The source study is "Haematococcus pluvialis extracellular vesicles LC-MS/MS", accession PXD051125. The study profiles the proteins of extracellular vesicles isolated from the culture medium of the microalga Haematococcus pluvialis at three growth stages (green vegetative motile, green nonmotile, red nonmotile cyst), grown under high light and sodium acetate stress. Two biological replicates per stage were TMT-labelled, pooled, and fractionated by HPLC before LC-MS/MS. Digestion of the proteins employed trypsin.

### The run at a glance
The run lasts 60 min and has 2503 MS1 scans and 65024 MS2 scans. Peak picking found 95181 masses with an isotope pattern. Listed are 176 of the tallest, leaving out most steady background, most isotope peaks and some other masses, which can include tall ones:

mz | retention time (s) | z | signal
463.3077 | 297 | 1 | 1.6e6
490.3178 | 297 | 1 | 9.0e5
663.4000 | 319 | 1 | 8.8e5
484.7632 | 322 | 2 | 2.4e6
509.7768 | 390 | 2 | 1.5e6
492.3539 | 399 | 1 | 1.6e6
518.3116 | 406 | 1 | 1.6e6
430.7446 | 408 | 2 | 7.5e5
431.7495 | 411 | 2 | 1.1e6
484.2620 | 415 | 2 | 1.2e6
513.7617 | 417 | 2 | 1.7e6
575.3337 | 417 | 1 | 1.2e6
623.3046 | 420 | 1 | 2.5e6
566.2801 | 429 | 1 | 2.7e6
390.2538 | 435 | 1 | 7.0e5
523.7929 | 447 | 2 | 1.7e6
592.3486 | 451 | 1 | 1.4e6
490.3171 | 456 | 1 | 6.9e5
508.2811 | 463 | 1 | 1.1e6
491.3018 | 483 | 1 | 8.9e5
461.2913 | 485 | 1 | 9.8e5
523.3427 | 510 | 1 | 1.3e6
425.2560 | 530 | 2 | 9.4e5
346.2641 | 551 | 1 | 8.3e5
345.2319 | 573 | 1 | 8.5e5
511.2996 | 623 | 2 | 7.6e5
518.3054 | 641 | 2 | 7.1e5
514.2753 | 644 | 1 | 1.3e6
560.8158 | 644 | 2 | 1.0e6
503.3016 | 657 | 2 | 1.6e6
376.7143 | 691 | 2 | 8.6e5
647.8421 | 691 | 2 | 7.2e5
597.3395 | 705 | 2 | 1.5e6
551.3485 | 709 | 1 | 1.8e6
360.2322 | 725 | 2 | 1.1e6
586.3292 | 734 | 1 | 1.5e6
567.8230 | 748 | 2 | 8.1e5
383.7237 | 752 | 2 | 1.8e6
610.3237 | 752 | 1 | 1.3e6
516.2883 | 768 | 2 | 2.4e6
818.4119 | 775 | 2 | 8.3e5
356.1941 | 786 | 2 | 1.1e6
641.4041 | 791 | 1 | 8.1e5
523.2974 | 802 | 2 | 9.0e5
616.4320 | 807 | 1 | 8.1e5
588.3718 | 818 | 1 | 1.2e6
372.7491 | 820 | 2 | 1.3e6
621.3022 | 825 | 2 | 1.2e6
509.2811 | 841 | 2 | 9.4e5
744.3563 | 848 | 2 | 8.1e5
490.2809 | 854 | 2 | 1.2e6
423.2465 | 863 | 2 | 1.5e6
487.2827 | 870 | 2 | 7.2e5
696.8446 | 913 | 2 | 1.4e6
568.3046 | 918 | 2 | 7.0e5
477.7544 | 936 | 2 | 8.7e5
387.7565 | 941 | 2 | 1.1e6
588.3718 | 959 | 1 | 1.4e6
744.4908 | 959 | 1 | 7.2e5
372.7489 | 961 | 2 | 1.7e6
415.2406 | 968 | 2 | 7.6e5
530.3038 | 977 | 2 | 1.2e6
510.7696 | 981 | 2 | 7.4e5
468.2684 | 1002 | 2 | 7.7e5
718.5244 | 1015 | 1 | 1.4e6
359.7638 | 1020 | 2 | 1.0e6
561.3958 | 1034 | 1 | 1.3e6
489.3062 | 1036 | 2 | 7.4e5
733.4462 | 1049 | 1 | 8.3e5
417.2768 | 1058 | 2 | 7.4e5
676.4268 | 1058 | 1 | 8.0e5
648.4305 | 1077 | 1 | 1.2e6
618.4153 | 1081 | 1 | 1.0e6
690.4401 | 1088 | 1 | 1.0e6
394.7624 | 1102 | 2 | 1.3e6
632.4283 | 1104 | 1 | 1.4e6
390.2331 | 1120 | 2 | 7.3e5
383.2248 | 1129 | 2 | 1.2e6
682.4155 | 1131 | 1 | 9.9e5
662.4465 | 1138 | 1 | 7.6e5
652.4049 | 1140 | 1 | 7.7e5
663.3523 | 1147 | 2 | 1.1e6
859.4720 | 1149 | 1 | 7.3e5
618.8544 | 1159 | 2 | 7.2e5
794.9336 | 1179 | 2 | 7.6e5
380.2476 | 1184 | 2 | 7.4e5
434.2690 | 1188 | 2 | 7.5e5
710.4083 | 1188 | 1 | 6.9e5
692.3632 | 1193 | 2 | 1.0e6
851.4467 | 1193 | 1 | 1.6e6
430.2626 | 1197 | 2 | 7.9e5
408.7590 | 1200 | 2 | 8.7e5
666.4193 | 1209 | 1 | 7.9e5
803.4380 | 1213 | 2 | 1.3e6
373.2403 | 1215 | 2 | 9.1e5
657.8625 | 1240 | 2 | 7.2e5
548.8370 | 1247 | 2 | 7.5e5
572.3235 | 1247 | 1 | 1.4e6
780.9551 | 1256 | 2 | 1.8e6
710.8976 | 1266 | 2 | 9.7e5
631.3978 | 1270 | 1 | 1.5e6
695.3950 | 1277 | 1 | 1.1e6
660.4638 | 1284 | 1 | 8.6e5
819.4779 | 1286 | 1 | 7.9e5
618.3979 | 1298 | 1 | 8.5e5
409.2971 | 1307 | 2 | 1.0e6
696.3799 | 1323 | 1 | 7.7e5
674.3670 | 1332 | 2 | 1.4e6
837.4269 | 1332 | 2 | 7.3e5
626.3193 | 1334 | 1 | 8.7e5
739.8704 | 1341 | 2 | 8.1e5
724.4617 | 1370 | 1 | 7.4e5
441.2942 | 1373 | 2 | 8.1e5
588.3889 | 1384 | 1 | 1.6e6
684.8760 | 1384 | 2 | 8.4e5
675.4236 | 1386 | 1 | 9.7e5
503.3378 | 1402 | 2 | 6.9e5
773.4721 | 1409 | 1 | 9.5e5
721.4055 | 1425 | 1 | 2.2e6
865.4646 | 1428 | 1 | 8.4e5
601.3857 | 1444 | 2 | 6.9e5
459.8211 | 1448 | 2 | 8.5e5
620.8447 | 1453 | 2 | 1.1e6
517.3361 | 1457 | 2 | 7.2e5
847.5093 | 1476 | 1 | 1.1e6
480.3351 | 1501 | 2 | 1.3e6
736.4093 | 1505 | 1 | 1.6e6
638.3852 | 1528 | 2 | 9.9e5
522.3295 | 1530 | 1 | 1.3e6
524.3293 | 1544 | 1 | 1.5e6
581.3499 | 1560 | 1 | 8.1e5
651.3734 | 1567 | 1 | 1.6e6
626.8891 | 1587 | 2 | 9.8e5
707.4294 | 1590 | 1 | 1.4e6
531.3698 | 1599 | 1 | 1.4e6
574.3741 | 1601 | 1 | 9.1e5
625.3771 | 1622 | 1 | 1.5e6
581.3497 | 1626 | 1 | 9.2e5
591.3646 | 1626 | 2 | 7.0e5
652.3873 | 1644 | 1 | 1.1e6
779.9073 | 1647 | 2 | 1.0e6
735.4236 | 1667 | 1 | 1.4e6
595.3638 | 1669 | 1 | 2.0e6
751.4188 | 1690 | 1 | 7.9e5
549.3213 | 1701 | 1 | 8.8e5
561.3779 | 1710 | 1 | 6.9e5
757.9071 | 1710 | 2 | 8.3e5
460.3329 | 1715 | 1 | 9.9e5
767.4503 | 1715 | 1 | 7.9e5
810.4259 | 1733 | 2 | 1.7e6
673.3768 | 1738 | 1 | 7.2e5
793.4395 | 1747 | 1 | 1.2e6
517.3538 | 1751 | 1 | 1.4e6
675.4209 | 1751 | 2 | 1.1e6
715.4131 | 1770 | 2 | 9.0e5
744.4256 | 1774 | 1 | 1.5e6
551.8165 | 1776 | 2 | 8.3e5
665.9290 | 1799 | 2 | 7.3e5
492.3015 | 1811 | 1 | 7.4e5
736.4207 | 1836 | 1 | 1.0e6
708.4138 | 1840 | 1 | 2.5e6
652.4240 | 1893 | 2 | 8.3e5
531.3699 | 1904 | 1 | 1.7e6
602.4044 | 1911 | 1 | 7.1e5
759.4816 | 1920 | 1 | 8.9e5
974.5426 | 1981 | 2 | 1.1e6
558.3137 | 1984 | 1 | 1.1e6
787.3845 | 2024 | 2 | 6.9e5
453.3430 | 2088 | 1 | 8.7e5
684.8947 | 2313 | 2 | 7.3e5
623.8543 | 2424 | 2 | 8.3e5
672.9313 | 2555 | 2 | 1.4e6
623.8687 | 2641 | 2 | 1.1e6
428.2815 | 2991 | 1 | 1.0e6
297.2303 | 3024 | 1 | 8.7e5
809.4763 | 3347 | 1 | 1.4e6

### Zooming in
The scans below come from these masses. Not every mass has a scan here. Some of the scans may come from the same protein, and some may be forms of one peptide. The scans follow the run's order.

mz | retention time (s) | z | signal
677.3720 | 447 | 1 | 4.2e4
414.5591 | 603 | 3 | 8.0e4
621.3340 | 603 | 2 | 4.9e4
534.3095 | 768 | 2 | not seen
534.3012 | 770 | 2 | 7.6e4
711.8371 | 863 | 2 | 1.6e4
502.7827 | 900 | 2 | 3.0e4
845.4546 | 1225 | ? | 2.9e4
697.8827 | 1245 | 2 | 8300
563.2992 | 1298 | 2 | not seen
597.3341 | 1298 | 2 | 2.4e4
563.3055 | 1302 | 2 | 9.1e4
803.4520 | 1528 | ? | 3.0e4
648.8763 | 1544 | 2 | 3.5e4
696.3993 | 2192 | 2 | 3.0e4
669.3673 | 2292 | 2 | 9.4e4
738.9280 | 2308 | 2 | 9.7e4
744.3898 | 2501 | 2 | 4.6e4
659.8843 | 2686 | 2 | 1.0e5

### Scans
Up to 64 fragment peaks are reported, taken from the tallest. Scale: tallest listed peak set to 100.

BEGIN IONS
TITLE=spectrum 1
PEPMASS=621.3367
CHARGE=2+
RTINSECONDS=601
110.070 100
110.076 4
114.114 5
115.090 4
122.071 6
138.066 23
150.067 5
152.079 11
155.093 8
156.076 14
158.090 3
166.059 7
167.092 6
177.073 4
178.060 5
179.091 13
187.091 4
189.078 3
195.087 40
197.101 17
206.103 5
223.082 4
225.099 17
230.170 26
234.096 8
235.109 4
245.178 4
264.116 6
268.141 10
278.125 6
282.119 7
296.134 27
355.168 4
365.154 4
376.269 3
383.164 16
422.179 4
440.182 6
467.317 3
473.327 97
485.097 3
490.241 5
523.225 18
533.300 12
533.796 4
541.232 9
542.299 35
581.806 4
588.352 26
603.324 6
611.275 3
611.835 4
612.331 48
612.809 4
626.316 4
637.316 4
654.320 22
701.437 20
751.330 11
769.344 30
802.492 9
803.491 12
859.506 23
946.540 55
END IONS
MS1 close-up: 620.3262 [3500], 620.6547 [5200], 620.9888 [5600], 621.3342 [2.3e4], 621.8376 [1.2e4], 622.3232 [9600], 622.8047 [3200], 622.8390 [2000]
Fragment annotation: 110.070 is Imm-H, 167.092 is GH-CO internal, 195.087 is GH internal, 197.101 is HS-CO internal, 225.099 is HS internal, 230.170 is cleaved tag, 268.141 is a3, 278.125 is b3-H2O, 282.119 is GHS internal, 296.134 is b3, 355.168 is a4, 365.154 is b4-H2O, 376.269 is y1, 383.164 is b4, 422.179 is b5-H2O, 440.182 is b5, 473.327 is y2, 523.225 is b6-H2O, 533.300 is y8-H2O^2, 533.796 is y8-NH3^2, 541.232 is b6, 542.299 is y8^2, 588.352 is y3, 612.331 is prec-H2O^2, 654.320 is b7, 701.437 is y4, 751.330 is b8-H2O, 769.344 is b8, 802.492 is y5, 859.506 is y6, 946.540 is y7
ID: TGHSGTLDPK[TMT6plex] 0.99
From: PUA domain-containing protein (HaLaN_18231, A0A699ZGE4, Haematococcus lacustris)

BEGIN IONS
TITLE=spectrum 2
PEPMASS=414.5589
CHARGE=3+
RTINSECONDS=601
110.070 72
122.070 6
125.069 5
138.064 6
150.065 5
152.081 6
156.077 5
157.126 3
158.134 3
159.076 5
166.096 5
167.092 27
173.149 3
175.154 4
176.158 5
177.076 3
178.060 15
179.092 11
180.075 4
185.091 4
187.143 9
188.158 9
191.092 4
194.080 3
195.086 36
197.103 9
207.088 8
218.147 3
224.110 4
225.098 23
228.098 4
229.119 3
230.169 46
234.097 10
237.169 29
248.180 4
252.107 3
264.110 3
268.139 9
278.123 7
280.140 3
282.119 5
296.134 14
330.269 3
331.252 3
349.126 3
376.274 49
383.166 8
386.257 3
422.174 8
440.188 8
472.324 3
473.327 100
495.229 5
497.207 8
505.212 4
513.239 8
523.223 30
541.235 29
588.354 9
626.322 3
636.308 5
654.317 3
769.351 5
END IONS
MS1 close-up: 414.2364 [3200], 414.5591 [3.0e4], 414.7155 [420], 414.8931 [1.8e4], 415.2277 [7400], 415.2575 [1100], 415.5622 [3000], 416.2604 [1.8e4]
Same neutral mass as scan 1, at another charge and at about the same time. Recurring here: that scan's b4, b5, b6, b7, b8, y1, y2 and y3.
Fragment annotation: 110.070 is Imm-H, 159.076 is b2, 167.092 is GH-CO internal, 195.086 is GH internal, 197.103 is HS-CO internal, 207.088 is HS-H2O internal, 225.098 is HS internal, 229.119 is LD internal, 230.169 is cleaved tag, 237.169 is y2^2, 264.110 is GHS-H2O internal, 268.139 is a3, 278.123 is b3-H2O, 282.119 is GHS internal, 296.134 is b3, 376.274 is y1, 383.166 is b4, 422.174 is b5-H2O, 440.188 is b5, 473.327 is y2, 513.239 is a6, 523.223 is b6-H2O, 541.235 is b6, 588.354 is y3, 626.322 is a7, 636.308 is b7-H2O, 654.317 is b7, 769.351 is b8
ID: TGHSGTLDPK[TMT6plex] 0.99
From: PUA domain-containing protein (HaLaN_18231, A0A699ZGE4, Haematococcus lacustris)

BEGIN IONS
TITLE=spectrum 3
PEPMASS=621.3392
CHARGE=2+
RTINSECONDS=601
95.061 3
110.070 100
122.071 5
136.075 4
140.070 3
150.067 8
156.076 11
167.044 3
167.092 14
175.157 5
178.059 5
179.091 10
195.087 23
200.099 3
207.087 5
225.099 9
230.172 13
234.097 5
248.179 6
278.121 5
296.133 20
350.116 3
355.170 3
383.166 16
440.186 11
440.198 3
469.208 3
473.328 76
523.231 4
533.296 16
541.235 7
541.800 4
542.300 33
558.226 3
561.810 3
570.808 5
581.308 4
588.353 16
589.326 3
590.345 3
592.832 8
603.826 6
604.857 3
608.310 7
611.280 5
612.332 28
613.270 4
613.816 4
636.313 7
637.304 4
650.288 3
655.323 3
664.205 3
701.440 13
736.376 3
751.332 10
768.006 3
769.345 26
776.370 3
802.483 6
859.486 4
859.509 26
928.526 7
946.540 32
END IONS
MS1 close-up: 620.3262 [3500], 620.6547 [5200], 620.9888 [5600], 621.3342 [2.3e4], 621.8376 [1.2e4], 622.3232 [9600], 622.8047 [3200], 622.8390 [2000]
Same precursor as scan 1 and at about the same time. The peaks in common include that scan's b8, y2, y3, y4, y5, y6, y7 and y8^2.
Fragment annotation: 110.070 is Imm-H, 167.092 is GH-CO internal, 195.087 is GH internal, 207.087 is HS-H2O internal, 225.099 is HS internal, 278.121 is b3-H2O, 296.133 is b3, 355.170 is a4, 383.166 is b4, 440.186 is b5, 473.328 is y2, 523.231 is b6-H2O, 533.296 is y8-H2O^2, 541.235 is b6, 542.300 is y8^2, 561.810 is y9-H2O^2, 570.808 is y9^2, 588.353 is y3, 612.332 is prec-H2O^2, 636.313 is b7-H2O, 701.440 is y4, 751.332 is b8-H2O, 769.345 is b8, 802.483 is y5, 859.509 is y6, 928.526 is y7-H2O, 946.540 is y7
ID: TGHSGTLDPK[TMT6plex] 0.99
From: PUA domain-containing protein (HaLaN_18231, A0A699ZGE4, Haematococcus lacustris)

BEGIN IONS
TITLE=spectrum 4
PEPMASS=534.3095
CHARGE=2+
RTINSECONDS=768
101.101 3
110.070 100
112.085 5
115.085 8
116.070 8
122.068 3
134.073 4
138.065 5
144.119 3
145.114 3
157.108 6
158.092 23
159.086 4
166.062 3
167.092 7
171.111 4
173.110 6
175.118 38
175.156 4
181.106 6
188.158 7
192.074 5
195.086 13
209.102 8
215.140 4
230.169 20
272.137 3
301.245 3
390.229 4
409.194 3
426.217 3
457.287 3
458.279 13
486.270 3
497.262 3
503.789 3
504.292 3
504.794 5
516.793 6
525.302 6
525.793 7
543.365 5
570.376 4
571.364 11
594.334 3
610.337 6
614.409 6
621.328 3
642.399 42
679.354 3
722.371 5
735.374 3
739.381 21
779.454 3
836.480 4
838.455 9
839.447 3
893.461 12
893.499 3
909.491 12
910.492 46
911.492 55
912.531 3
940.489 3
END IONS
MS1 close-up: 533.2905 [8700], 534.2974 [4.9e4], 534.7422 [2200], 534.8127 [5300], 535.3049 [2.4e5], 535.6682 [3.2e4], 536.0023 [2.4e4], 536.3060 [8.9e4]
Fragment annotation: 110.070 is Imm-H, 112.085 is Imm-R-NH3, 157.108 is y1-H2O, 158.092 is y1-NH3, 167.092 is HG-CO internal, 175.118 is y1, 181.106 is AH-CO internal, 195.086 is HG internal, 209.102 is AH internal, 230.169 is cleaved tag, 272.137 is y3-NH3, 301.245 is a1, 390.229 is b5^2, 409.194 is y4-NH3, 426.217 is y4, 458.279 is b2, 497.262 is y5, 525.302 is prec-H2O^2, 525.793 is prec-NH3^2, 543.365 is a3, 571.364 is b3, 610.337 is y6, 614.409 is a4, 642.399 is b4, 739.381 is y7, 779.454 is b5, 836.480 is b6, 893.499 is b7
ID: [TMT6plex]-VELAHGGR 0.99
From: RRM domain-containing protein (HaLaN_26349, A0A6A0A600, Haematococcus lacustris)

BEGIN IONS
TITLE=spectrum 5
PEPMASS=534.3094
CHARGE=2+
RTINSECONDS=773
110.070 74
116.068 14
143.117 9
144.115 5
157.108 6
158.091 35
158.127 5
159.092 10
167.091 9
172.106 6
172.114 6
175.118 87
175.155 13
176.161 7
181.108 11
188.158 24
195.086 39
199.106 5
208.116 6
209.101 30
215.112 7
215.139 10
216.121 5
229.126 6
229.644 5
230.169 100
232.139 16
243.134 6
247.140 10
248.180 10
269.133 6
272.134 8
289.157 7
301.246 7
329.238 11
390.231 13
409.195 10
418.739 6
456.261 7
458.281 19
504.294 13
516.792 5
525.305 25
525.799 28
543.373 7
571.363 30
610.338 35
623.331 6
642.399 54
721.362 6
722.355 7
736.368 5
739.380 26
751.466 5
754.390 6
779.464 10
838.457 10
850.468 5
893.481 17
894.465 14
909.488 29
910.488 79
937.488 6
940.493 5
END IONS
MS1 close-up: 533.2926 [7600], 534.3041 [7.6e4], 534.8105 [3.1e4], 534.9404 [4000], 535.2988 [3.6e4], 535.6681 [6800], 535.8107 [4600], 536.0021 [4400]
Same precursor as scan 4 and at about the same time. Recurring here: scan 4's b2, b3, b4, b5, b5^2, y1, y6 and y7.
Fragment annotation: 110.070 is Imm-H, 157.108 is y1-H2O, 158.091 is y1-NH3, 167.091 is HG-CO internal, 175.118 is y1, 181.108 is AH-CO internal, 195.086 is HG internal, 209.101 is AH internal, 215.112 is y2-NH3, 215.139 is EL-CO internal, 230.169 is cleaved tag, 232.139 is y2, 243.134 is EL internal, 272.134 is y3-NH3, 289.157 is y3, 329.238 is b1, 390.231 is b5^2, 409.195 is y4-NH3, 418.739 is b6^2, 458.281 is b2, 525.305 is prec-H2O^2, 525.799 is prec-NH3^2, 543.373 is a3, 571.363 is b3, 610.338 is y6, 642.399 is b4, 721.362 is y7-H2O, 722.355 is y7-NH3, 739.380 is y7, 751.466 is a5, 779.464 is b5
ID: [TMT6plex]-VELAHGGR 0.99
From: RRM domain-containing protein (HaLaN_26349, A0A6A0A600, Haematococcus lacustris)

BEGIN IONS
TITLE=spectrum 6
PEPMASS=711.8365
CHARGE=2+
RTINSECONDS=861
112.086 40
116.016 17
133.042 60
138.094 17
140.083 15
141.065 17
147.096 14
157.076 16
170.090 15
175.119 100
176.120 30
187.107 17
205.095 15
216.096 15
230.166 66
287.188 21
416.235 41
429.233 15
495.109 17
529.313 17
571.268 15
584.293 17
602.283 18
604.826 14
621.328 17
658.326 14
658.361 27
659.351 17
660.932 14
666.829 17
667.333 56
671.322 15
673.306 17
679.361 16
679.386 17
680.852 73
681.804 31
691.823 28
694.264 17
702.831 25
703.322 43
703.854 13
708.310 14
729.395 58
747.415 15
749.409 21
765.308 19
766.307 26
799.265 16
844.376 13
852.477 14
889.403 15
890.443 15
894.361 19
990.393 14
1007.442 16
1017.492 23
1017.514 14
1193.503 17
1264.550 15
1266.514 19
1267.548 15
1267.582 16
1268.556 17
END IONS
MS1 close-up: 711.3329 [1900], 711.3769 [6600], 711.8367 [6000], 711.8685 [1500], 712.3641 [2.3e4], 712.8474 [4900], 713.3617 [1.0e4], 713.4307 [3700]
Fragment annotation: 112.086 is Imm-R-NH3, 133.042 is Imm-C(cam), 175.119 is y1, 287.188 is b1, 416.235 is b2, 529.313 is b3, 658.361 is b4, 694.264 is y5, 702.831 is prec-H2O^2, 703.322 is prec-NH3^2, 729.395 is b5, 765.308 is y6, 894.361 is y7, 1007.442 is y8, 1017.492 is b7
ID: [TMT6plex]-GELEAC[Carbamidomethyl]QC[Carbamidomethyl]AR 0.99
From: Golgin-84 (HaLaN_06338, A0A699Z647, Haematococcus lacustris)

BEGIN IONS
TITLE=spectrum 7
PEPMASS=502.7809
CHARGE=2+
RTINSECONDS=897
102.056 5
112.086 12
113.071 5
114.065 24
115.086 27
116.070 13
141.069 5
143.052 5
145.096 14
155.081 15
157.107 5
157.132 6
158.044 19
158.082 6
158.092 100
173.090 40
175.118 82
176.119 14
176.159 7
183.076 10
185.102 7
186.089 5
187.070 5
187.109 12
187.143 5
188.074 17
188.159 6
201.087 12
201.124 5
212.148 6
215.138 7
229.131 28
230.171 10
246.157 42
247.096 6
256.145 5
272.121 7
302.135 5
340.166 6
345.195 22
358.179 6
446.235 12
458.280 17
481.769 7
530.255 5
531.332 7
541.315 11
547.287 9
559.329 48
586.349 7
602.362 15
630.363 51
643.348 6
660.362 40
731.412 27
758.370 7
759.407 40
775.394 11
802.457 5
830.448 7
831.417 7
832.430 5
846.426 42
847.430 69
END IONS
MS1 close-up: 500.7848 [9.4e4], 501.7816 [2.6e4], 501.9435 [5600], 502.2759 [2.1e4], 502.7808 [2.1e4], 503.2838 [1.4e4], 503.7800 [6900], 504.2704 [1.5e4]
Fragment annotation: 102.056 is Imm-E, 112.086 is Imm-R-NH3, 145.096 is TA-CO internal, 155.081 is TA-H2O internal, 157.107 is y1-H2O, 158.092 is y1-NH3, 173.090 is TA internal, 175.118 is y1, 183.076 is AE-H2O internal, 187.143 is LT-CO internal, 201.087 is AE internal, 215.138 is LT internal, 229.131 is y2-NH3, 230.171 is cleaved tag, 246.157 is y2, 302.135 is TAE internal, 345.195 is b1, 446.235 is y4, 458.280 is b2, 530.255 is y5-NH3, 531.332 is a3, 541.315 is b3-H2O, 547.287 is y5, 559.329 is b3, 630.363 is b4, 643.348 is y6-NH3, 660.362 is y6, 731.412 is a5, 759.407 is b5, 830.448 is b6
ID: [TMT6plex]-DLTAEAR 0.75
From: Cyclin domain-containing protein (HaLaN_00890, A0A699YAA6, Haematococcus lacustris), if the peptide is right

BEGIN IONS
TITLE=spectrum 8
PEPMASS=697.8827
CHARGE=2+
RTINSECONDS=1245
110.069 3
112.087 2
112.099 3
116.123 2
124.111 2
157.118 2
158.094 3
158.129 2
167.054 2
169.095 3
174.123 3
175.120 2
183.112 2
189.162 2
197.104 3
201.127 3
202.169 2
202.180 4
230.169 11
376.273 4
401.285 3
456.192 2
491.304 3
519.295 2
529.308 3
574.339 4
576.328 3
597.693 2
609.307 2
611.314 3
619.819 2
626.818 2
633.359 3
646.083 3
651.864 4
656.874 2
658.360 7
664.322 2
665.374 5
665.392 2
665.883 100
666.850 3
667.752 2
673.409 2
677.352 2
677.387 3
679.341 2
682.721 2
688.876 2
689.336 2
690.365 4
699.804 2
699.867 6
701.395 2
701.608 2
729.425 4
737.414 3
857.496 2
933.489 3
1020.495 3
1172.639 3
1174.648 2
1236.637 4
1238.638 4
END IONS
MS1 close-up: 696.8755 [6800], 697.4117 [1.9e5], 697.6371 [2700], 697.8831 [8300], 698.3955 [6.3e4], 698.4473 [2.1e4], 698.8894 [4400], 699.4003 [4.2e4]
Fragment annotation: 230.169 is cleaved tag, 376.273 is y1, 491.304 is y2, 529.308 is b3, 574.339 is y3-CH4SO, 658.360 is b4, 665.883 is prec-CH4SO^2, 673.409 is y4-CH4SO, 688.876 is prec-H2O^2, 737.414 is y4
ID: [TMT6plex]-AVEEVM[Oxidation]DK[TMT6plex] 0.35
From: 4-hydroxy-3-methylbut-2-enyl diphosphate reductase (HaLaN_06917, A0A699YX58, Haematococcus lacustris), if the peptide is right

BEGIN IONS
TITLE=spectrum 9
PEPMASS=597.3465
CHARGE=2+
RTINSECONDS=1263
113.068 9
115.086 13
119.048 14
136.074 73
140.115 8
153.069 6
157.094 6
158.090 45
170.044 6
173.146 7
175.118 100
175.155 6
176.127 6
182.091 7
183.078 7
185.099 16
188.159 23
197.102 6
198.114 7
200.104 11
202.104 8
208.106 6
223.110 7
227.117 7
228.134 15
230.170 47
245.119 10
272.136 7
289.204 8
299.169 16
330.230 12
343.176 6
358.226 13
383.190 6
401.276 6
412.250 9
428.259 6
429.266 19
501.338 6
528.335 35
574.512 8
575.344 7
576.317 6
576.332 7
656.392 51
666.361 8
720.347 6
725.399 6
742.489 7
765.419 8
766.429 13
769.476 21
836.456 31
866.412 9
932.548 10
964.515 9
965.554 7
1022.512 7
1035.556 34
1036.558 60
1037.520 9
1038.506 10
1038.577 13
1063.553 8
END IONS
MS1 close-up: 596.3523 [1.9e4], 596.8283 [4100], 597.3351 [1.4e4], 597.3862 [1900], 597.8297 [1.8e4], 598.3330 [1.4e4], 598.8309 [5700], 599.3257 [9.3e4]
Fragment annotation: 136.074 is Imm-Y, 158.090 is y1-NH3, 175.118 is y1, 228.134 is VQ internal, 230.170 is cleaved tag, 299.169 is AVQ internal, 330.230 is a1, 358.226 is b1, 401.276 is a2, 429.266 is b2, 528.335 is b3, 656.392 is b4, 666.361 is y5, 765.419 is y6, 769.476 is b5, 836.456 is y7, 932.548 is b6
ID: [TMT6plex]-QAVQLYSR 0.99
From: Uncharacterized protein (HaLaN_00359, A0A699Y954, Haematococcus lacustris)

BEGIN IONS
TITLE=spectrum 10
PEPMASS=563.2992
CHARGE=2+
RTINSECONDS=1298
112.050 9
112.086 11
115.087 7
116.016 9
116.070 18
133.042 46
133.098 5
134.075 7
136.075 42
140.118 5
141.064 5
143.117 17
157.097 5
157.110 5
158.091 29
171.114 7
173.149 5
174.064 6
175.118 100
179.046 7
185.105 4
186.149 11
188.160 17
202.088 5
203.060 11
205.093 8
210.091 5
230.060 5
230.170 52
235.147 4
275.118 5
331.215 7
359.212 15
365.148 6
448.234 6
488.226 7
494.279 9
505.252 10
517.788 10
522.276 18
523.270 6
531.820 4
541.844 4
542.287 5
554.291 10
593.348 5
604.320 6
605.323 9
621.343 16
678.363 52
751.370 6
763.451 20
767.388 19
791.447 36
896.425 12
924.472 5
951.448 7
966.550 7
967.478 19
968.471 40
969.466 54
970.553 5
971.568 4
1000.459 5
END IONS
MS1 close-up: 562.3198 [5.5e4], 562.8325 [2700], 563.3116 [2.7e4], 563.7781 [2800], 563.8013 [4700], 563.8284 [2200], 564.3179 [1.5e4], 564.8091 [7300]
Fragment annotation: 112.086 is Imm-R-NH3, 133.042 is Imm-C(cam), 136.075 is Imm-Y, 143.117 is GI-CO internal, 157.097 is VG internal, 158.091 is y1-NH3, 171.114 is GI internal, 175.118 is y1, 230.170 is cleaved tag, 331.215 is a1, 359.212 is b1, 448.234 is y3, 488.226 is y4-NH3, 494.279 is a2, 505.252 is y4, 522.276 is b2, 554.291 is prec-H2O^2, 593.348 is a3, 604.320 is y5, 621.343 is b3, 678.363 is b4, 763.451 is a5, 767.388 is y6, 791.447 is b5
ID: [TMT6plex]-EYVGIC[Carbamidomethyl]R 0.98
From: PUA domain-containing protein (HaLaN_18231, A0A699ZGE4, Haematococcus lacustris)

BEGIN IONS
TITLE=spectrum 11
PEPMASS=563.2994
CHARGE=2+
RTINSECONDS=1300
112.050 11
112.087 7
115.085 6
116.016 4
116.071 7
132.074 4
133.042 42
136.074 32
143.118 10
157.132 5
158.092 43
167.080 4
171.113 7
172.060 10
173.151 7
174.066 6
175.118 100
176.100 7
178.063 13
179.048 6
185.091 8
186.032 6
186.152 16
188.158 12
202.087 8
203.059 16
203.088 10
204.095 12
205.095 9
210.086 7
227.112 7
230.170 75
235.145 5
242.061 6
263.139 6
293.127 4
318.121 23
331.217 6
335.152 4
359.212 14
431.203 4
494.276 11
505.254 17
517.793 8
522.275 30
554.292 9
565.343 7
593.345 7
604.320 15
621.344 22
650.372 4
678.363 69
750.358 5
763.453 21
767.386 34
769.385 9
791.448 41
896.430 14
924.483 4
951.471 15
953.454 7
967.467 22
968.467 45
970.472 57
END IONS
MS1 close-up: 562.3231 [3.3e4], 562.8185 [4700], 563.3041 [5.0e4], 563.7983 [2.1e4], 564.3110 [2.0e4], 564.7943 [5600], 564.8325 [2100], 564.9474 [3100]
Same precursor as scan 10 and at about the same time. Recurring here: that scan's b2, b3, b4, b5, y1, y4, y5 and y6.
Fragment annotation: 112.087 is Imm-R-NH3, 133.042 is Imm-C(cam), 136.074 is Imm-Y, 143.118 is GI-CO internal, 158.092 is y1-NH3, 171.113 is GI internal, 175.118 is y1, 230.170 is cleaved tag, 235.145 is YV-CO internal, 263.139 is YV internal, 318.121 is y2-NH3, 331.217 is a1, 335.152 is y2, 359.212 is b1, 431.203 is y3-NH3, 494.276 is a2, 505.254 is y4, 522.275 is b2, 554.292 is prec-H2O^2, 593.345 is a3, 604.320 is y5, 621.344 is b3, 650.372 is a4, 678.363 is b4, 750.358 is y6-NH3, 763.453 is a5, 767.386 is y6, 791.448 is b5, 951.471 is b6
ID: [TMT6plex]-EYVGIC[Carbamidomethyl]R 0.98
From: PUA domain-containing protein (HaLaN_18231, A0A699ZGE4, Haematococcus lacustris)

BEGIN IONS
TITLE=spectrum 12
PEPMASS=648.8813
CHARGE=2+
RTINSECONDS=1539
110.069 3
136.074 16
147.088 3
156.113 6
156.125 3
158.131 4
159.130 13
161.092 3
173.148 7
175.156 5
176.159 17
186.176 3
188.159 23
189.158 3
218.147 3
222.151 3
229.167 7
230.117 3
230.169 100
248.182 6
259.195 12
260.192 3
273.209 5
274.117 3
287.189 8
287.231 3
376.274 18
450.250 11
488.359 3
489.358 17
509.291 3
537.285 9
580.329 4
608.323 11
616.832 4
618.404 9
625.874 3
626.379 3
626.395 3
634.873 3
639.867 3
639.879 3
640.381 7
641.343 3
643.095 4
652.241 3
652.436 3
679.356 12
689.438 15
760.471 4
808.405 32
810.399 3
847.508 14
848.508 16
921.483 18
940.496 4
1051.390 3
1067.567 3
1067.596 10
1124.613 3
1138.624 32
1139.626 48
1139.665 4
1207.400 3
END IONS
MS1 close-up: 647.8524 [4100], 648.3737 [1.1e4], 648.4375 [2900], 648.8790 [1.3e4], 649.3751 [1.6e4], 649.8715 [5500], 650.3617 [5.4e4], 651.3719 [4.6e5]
Fragment annotation: 136.074 is Imm-Y, 230.169 is cleaved tag, 259.195 is a1, 287.189 is b1, 376.274 is y1, 450.250 is b2, 489.358 is y2, 509.291 is a3, 537.285 is b3, 580.329 is a4, 608.323 is b4, 618.404 is y3, 639.879 is prec-H2O^2, 679.356 is b5, 689.438 is y4, 760.471 is y5, 808.405 is b6, 847.508 is y6, 921.483 is b7
ID: [TMT6plex]-GYSAAELK[TMT6plex] 0.99
From: ABC transporter domain-containing protein (HaLaN_26384, A0A6A0A637, Haematococcus lacustris)

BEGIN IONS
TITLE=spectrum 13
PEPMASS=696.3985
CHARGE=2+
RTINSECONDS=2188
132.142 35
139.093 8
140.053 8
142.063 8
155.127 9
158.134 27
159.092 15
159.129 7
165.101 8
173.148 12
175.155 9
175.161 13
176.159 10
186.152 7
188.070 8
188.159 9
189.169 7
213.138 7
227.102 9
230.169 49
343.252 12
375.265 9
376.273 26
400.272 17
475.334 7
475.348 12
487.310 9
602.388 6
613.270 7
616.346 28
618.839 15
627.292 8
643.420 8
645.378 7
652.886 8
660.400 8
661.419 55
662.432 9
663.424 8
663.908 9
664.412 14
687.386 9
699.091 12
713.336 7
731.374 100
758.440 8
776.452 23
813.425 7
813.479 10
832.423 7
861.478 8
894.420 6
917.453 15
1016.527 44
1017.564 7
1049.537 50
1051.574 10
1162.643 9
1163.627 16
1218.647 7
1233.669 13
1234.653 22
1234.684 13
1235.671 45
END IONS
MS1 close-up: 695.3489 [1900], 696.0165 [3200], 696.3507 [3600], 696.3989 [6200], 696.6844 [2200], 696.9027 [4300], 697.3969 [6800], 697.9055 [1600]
Fragment annotation: 159.092 is Imm-W, 230.169 is cleaved tag, 343.252 is b1, 376.273 is y1, 400.272 is b2, 475.348 is y2, 487.310 is b3, 616.346 is b4, 661.419 is y3, 687.386 is prec-H2O^2, 731.374 is b5, 758.440 is y4-H2O, 776.452 is y4, 917.453 is b6, 1016.527 is b7, 1049.537 is y7
ID: [TMT6plex]-LGSEDWVK[TMT6plex] 0.99
From: Alpha-1,4 glucan phosphorylase (HaLaN_27737, A0A6A0A8T0, Haematococcus lacustris)

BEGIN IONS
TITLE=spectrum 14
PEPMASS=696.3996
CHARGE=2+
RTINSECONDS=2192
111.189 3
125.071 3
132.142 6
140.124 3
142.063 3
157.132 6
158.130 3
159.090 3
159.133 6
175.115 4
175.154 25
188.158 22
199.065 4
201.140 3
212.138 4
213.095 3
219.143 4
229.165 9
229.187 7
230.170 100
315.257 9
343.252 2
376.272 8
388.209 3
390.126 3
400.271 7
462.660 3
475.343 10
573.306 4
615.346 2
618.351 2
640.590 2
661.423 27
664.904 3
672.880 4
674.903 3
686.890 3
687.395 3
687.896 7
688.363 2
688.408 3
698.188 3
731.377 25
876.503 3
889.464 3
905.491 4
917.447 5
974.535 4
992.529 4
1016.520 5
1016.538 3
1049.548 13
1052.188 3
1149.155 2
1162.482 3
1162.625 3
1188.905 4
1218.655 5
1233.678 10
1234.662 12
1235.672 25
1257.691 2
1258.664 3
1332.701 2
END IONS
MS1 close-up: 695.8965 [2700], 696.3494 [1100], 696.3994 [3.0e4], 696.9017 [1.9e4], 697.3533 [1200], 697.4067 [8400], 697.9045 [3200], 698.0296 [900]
Same precursor as scan 13 and at about the same time. Recurring here: scan 13's b2, b5, b6, b7, y1, y2, y3 and y7.
Fragment annotation: 159.090 is Imm-W, 230.170 is cleaved tag, 315.257 is a1, 343.252 is b1, 376.272 is y1, 400.271 is b2, 475.343 is y2, 661.423 is y3, 687.395 is prec-H2O^2, 687.896 is prec-NH3^2, 731.377 is b5, 889.464 is a6, 905.491 is y5, 917.447 is b6, 992.529 is y6, 1016.520 is b7, 1049.548 is y7
ID: [TMT6plex]-LGSEDWVK[TMT6plex] 0.95
From: Alpha-1,4 glucan phosphorylase (HaLaN_27737, A0A6A0A8T0, Haematococcus lacustris)

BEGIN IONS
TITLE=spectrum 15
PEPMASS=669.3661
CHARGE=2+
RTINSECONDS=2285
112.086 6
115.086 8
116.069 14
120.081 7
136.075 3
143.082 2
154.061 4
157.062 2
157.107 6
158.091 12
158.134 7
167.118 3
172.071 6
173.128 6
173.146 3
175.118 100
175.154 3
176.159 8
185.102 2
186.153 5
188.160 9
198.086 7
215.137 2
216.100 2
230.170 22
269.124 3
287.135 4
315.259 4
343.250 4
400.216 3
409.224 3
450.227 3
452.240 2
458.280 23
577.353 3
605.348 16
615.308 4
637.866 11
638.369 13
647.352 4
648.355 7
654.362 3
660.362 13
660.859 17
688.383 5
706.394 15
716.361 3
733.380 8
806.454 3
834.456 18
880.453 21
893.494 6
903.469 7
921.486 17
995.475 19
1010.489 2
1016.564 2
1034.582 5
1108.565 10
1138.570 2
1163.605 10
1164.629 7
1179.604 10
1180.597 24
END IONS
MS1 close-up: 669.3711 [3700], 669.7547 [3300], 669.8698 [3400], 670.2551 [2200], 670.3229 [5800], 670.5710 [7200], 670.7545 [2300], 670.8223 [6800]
Fragment annotation: 112.086 is Imm-R-NH3, 120.081 is Imm-F, 157.107 is y1-H2O, 158.091 is y1-NH3, 175.118 is y1, 230.170 is cleaved tag, 287.135 is y2-NH3, 315.259 is a1, 343.250 is b1, 400.216 is y3-NH3, 458.280 is b2, 577.353 is a3, 605.348 is b3, 615.308 is y5-NH3, 660.362 is prec-H2O^2, 660.859 is prec-H2O^2 M+1, 688.383 is b4-H2O, 706.394 is b4, 716.361 is y6-NH3, 733.380 is y6, 806.454 is a5, 834.456 is b5, 880.453 is y7, 893.494 is a6, 903.469 is b6-H2O, 921.486 is b6, 995.475 is y8, 1016.564 is b7-H2O, 1163.605 is b8
ID: [TMT6plex]-LDFTQSLER 0.99
From: S1 motif domain-containing protein (HaLaN_30714, A0A6A0AIC0, Haematococcus lacustris)

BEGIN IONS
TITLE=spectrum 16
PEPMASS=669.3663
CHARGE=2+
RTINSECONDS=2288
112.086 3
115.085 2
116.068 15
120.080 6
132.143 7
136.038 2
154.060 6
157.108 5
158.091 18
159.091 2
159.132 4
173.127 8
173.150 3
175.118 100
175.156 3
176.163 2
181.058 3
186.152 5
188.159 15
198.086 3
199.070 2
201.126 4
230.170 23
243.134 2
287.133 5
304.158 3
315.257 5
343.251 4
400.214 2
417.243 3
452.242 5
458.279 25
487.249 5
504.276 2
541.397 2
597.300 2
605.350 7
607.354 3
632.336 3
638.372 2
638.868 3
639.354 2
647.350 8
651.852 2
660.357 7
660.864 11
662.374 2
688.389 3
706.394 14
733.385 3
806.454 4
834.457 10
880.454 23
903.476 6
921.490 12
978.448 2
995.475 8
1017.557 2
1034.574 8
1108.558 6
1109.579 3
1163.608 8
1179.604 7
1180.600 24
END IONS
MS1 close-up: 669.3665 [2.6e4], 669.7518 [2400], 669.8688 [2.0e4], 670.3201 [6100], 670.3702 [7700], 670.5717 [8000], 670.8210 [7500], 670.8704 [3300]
Same precursor as scan 15 and at about the same time. The peaks in common include scan 15's b4, b5, b6, b8, y1, y6, y7 and y8.
Fragment annotation: 112.086 is Imm-R-NH3, 120.080 is Imm-F, 157.108 is y1-H2O, 158.091 is y1-NH3, 175.118 is y1, 230.170 is cleaved tag, 243.134 is LE internal, 287.133 is y2-NH3, 304.158 is y2, 315.257 is a1, 343.251 is b1, 400.214 is y3-NH3, 417.243 is y3, 458.279 is b2, 487.249 is y4-NH3, 504.276 is y4, 605.350 is b3, 632.336 is y5, 660.357 is prec-H2O^2, 660.864 is prec-NH3^2, 688.389 is b4-H2O, 706.394 is b4, 733.385 is y6, 806.454 is a5, 834.457 is b5, 880.454 is y7, 903.476 is b6-H2O, 921.490 is b6, 978.448 is y8-NH3, 995.475 is y8, 1017.557 is b7-NH3, 1034.574 is b7, 1163.608 is b8
ID: [TMT6plex]-LDFTQSLER 0.99
From: S1 motif domain-containing protein (HaLaN_30714, A0A6A0AIC0, Haematococcus lacustris)

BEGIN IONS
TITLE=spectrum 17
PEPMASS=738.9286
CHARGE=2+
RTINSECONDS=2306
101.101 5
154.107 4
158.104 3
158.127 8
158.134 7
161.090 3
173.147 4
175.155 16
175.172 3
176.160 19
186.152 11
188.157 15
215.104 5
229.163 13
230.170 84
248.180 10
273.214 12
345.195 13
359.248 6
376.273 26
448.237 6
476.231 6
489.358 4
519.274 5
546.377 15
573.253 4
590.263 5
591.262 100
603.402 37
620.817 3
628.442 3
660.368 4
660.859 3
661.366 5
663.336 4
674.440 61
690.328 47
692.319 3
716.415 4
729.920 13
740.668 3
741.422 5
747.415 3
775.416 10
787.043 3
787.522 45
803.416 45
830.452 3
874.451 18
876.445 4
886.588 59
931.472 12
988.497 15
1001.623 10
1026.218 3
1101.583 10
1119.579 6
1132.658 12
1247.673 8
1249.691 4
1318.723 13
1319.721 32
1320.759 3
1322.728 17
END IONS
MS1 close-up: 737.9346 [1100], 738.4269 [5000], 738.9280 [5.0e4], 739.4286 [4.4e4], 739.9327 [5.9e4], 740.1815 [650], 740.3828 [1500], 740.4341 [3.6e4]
Fragment annotation: 215.104 is DV internal, 230.170 is cleaved tag, 345.195 is b1, 359.248 is y1-NH3, 376.273 is y1, 448.237 is a2, 476.231 is b2, 489.358 is y2, 546.377 is y3, 573.253 is b3-H2O, 591.262 is b3, 603.402 is y4, 674.440 is y5, 690.328 is b4, 729.920 is prec-H2O^2, 775.416 is a5, 787.522 is y6, 803.416 is b5, 874.451 is b6, 886.588 is y7, 931.472 is b7, 988.497 is b8, 1001.623 is y8, 1101.583 is b9, 1132.658 is y9
ID: [TMT6plex]-DMDVIAGGIK[TMT6plex] 0.99
From: 40S ribosomal protein S19 (HaLaN_00368, A0A699YDA6, Haematococcus lacustris)

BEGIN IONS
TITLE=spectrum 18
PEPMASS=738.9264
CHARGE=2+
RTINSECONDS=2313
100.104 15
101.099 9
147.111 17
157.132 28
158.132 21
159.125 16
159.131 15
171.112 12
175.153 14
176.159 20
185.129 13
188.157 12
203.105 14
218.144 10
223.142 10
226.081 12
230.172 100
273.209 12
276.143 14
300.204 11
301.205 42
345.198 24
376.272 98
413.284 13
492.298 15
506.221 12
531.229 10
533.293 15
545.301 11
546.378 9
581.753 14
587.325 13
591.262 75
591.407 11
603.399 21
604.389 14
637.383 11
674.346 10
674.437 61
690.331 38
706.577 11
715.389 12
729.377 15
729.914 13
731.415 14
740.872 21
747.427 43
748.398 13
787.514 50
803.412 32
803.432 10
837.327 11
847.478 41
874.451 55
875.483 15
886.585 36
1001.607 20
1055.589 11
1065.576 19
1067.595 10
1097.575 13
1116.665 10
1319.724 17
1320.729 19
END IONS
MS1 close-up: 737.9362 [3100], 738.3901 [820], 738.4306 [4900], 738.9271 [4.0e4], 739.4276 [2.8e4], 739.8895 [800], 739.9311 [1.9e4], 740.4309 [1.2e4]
The same precursor as scan 17 and at about the same time. Recurring here: that scan's b6, y1, y3, y4, y5, y6, y7 and y8.
Fragment annotation: 345.198 is b1, 376.272 is y1, 492.298 is y8-H2O^2, 546.378 is y3, 591.262 is b3, 603.399 is y4, 674.437 is y5, 690.331 is b4, 729.914 is prec-H2O^2, 787.514 is y6, 803.412 is b5, 874.451 is b6, 886.585 is y7, 1001.607 is y8
ID: [TMT6plex]-DMDVIAGGIK[TMT6plex] 0.99
From: 40S ribosomal protein S19 (HaLaN_00368, A0A699YDA6, Haematococcus lacustris)

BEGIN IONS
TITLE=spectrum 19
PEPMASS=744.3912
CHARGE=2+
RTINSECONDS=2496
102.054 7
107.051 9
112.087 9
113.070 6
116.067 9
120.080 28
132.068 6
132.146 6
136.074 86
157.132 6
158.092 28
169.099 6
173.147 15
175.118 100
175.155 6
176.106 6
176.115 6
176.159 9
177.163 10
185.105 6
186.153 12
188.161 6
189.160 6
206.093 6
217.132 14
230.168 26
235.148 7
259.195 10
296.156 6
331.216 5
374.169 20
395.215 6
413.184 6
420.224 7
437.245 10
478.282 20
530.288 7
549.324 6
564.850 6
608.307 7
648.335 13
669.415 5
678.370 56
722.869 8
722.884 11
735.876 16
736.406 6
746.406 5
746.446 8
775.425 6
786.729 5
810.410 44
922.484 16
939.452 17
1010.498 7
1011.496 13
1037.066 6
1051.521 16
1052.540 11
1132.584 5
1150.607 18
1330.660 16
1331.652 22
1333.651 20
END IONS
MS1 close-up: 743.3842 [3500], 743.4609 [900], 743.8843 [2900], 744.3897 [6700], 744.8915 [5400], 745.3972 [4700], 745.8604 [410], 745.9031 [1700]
Fragment annotation: 102.054 is Imm-E, 112.087 is Imm-R-NH3, 120.080 is Imm-F, 136.074 is Imm-Y, 158.092 is y1-NH3, 175.118 is y1, 230.168 is cleaved tag, 331.216 is b1, 374.169 is EPF internal, 420.224 is y3-NH3, 437.245 is y3, 478.282 is b2, 549.324 is b3, 678.370 is b4, 735.876 is prec-NH3^2, 775.425 is b5, 810.410 is y6, 922.484 is b6, 939.452 is y7, 1010.498 is y8, 1051.521 is b7, 1132.584 is b8-H2O, 1150.607 is b8
ID: [TMT6plex]-TFAEPFEVYR 0.99
From: Chorismate-utilising enzyme C-terminal domain-containing protein (HaLaN_10176, A0A699ZF41, Haematococcus lacustris)

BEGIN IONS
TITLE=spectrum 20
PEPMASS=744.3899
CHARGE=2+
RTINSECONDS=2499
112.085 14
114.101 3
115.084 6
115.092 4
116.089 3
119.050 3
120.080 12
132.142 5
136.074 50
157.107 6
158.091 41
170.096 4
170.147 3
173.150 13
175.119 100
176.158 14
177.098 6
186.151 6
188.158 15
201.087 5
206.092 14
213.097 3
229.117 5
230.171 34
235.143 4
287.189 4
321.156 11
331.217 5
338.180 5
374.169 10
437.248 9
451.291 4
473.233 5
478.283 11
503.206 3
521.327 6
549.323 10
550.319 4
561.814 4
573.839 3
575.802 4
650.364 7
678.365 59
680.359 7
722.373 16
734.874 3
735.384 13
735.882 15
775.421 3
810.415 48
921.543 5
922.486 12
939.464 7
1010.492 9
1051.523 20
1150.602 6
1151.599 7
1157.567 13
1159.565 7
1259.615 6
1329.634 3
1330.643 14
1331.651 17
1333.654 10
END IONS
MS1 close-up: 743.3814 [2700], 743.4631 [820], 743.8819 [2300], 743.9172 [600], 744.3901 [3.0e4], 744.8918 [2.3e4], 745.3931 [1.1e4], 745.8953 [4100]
The same precursor as scan 19 and at about the same time. Shared peaks include that scan's b6, b7, b8, y1, y3, y6, y7 and y8.
Fragment annotation: 112.085 is Imm-R-NH3, 120.080 is Imm-F, 136.074 is Imm-Y, 157.107 is y1-H2O, 158.091 is y1-NH3, 175.119 is y1, 201.087 is AE internal, 229.117 is EV internal, 230.171 is cleaved tag, 321.156 is y2-NH3, 331.217 is b1, 338.180 is y2, 374.169 is EPF internal, 437.248 is y3, 478.283 is b2, 521.327 is a3, 549.323 is b3, 678.365 is b4, 735.384 is prec-H2O^2, 735.882 is prec-NH3^2, 775.421 is b5, 810.415 is y6, 922.486 is b6, 939.464 is y7, 1010.492 is y8, 1051.523 is b7, 1150.602 is b8, 1151.599 is b8 M+1, 1157.567 is y9
ID: [TMT6plex]-TFAEPFEVYR 0.99
From: Chorismate-utilising enzyme C-terminal domain-containing protein (HaLaN_10176, A0A699ZF41, Haematococcus lacustris)

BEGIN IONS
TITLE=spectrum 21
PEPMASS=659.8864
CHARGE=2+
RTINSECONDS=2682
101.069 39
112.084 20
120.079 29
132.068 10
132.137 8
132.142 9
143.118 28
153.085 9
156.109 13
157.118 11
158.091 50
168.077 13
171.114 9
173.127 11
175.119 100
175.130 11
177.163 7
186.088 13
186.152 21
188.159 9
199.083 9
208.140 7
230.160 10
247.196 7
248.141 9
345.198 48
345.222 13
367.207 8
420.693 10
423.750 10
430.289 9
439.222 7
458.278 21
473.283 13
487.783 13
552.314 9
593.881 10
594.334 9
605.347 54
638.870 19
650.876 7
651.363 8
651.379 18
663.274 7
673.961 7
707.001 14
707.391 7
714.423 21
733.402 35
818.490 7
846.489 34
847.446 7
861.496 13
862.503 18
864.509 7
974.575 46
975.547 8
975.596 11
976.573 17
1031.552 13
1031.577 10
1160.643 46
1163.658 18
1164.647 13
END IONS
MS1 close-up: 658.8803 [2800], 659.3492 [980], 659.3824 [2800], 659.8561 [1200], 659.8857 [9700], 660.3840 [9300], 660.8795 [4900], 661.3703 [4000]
Fragment annotation: 120.079 is Imm-F, 158.091 is y1-NH3, 175.119 is y1, 186.088 is QG internal, 345.198 is b1, 345.222 is y3, 430.289 is a2, 458.278 is b2, 473.283 is y4, 605.347 is b3, 650.876 is prec-H2O^2, 651.379 is prec-NH3^2, 714.423 is y6, 733.402 is b4, 818.490 is a5, 846.489 is b5, 861.496 is y7, 974.575 is y8, 1031.577 is b7
ID: [TMT6plex]-DLFQLQGLR 0.99
From: Alpha-1,4 glucan phosphorylase (HaLaN_27737, A0A6A0A8T0, Haematococcus lacustris)

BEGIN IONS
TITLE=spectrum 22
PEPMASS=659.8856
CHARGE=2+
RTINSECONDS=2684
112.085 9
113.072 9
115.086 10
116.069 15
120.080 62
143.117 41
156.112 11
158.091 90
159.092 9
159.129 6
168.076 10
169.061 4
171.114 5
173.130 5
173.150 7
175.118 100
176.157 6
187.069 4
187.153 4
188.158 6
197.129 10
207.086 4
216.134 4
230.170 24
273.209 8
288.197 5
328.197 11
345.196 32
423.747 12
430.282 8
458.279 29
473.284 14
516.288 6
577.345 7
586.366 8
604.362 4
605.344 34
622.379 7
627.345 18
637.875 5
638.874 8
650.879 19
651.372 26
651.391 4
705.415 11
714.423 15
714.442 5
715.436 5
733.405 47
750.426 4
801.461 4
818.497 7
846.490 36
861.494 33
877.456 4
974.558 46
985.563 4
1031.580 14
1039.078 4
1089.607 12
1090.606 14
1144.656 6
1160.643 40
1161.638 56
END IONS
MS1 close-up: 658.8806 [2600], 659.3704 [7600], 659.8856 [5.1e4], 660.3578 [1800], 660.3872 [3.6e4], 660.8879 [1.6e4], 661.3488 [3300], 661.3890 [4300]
Same precursor as scan 21 and at about the same time. The peaks in common include that scan's b3, b4, b5, b7, y1, y4, y6 and y7.
Fragment annotation: 120.080 is Imm-F, 143.117 is GL-CO internal, 158.091 is y1-NH3, 171.114 is GL internal, 175.118 is y1, 230.170 is cleaved tag, 328.197 is y3-NH3, 345.196 is b1, 430.282 is a2, 458.279 is b2, 473.284 is y4, 577.345 is a3, 586.366 is y5, 605.344 is b3, 650.879 is prec-H2O^2, 651.372 is prec-NH3^2, 705.415 is a4, 714.423 is y6, 733.405 is b4, 818.497 is a5, 846.490 is b5, 861.494 is y7, 974.558 is b6, 1031.580 is b7, 1144.656 is b8
ID: [TMT6plex]-DLFQLQGLR 0.99
From: Alpha-1,4 glucan phosphorylase (HaLaN_27737, A0A6A0A8T0, Haematococcus lacustris)

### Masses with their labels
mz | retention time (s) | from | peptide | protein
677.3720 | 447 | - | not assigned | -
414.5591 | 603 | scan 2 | TGHSGTLDPK[TMT6plex] | PUA domain-containing protein (A0A699ZGE4)
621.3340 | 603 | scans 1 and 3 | TGHSGTLDPK[TMT6plex] | PUA domain-containing protein (A0A699ZGE4)
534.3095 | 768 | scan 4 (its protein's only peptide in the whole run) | [TMT6plex]-VELAHGGR | RRM domain-containing protein (A0A6A0A600) (rests on one peptide)
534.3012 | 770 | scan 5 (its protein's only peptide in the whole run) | [TMT6plex]-VELAHGGR | RRM domain-containing protein (A0A6A0A600) (rests on one peptide)
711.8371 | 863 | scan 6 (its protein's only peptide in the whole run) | [TMT6plex]-GELEAC[Carbamidomethyl]QC[Carbamidomethyl]AR | Golgin-84 (A0A699Z647) (rests on one peptide)
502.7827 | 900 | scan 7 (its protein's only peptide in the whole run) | [TMT6plex]-DLTAEAR (uncertain) | Cyclin domain-containing protein (A0A699YAA6), if the peptide is right (rests on one peptide)
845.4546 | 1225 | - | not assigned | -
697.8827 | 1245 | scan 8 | [TMT6plex]-AVEEVM[Oxidation]DK[TMT6plex] (only a guess) | 4-hydroxy-3-methylbut-2-enyl diphosphate reductase (A0A699YX58), if the peptide is right
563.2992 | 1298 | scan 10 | [TMT6plex]-EYVGIC[Carbamidomethyl]R | PUA domain-containing protein (A0A699ZGE4)
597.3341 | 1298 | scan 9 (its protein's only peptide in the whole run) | [TMT6plex]-QAVQLYSR | Uncharacterized protein (A0A699Y954) (rests on one peptide)
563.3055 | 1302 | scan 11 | [TMT6plex]-EYVGIC[Carbamidomethyl]R | PUA domain-containing protein (A0A699ZGE4)
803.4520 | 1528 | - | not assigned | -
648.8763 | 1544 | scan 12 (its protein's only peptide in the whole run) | [TMT6plex]-GYSAAELK[TMT6plex] | ABC transporter domain-containing protein (A0A6A0A637) (rests on one peptide)
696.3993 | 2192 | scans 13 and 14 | [TMT6plex]-LGSEDWVK[TMT6plex] | Alpha-1,4 glucan phosphorylase (A0A6A0A8T0)
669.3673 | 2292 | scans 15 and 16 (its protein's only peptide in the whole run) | [TMT6plex]-LDFTQSLER | S1 motif domain-containing protein (A0A6A0AIC0) (rests on one peptide)
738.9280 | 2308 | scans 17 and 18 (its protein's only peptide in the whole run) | [TMT6plex]-DMDVIAGGIK[TMT6plex] | 40S ribosomal protein S19 (A0A699YDA6) (rests on one peptide)
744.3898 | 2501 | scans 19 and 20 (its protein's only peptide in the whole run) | [TMT6plex]-TFAEPFEVYR | Chorismate-utilising enzyme C-terminal domain-containing protein (A0A699ZF41) (rests on one peptide)
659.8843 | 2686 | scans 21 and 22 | [TMT6plex]-DLFQLQGLR | Alpha-1,4 glucan phosphorylase (A0A6A0A8T0)

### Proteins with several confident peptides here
- Scans 1, 2, 3, 10 and 11: 2 peptides of PUA domain-containing protein (HaLaN_18231, A0A699ZGE4, Haematococcus lacustris). These scans cover residues 7-16 and 41-47 of its 181 residues.
- Scans 13, 14, 21 and 22: 2 peptides of Alpha-1,4 glucan phosphorylase (HaLaN_27737, A0A6A0A8T0, Haematococcus lacustris). These scans cover residues 60-76 of its 100 residues.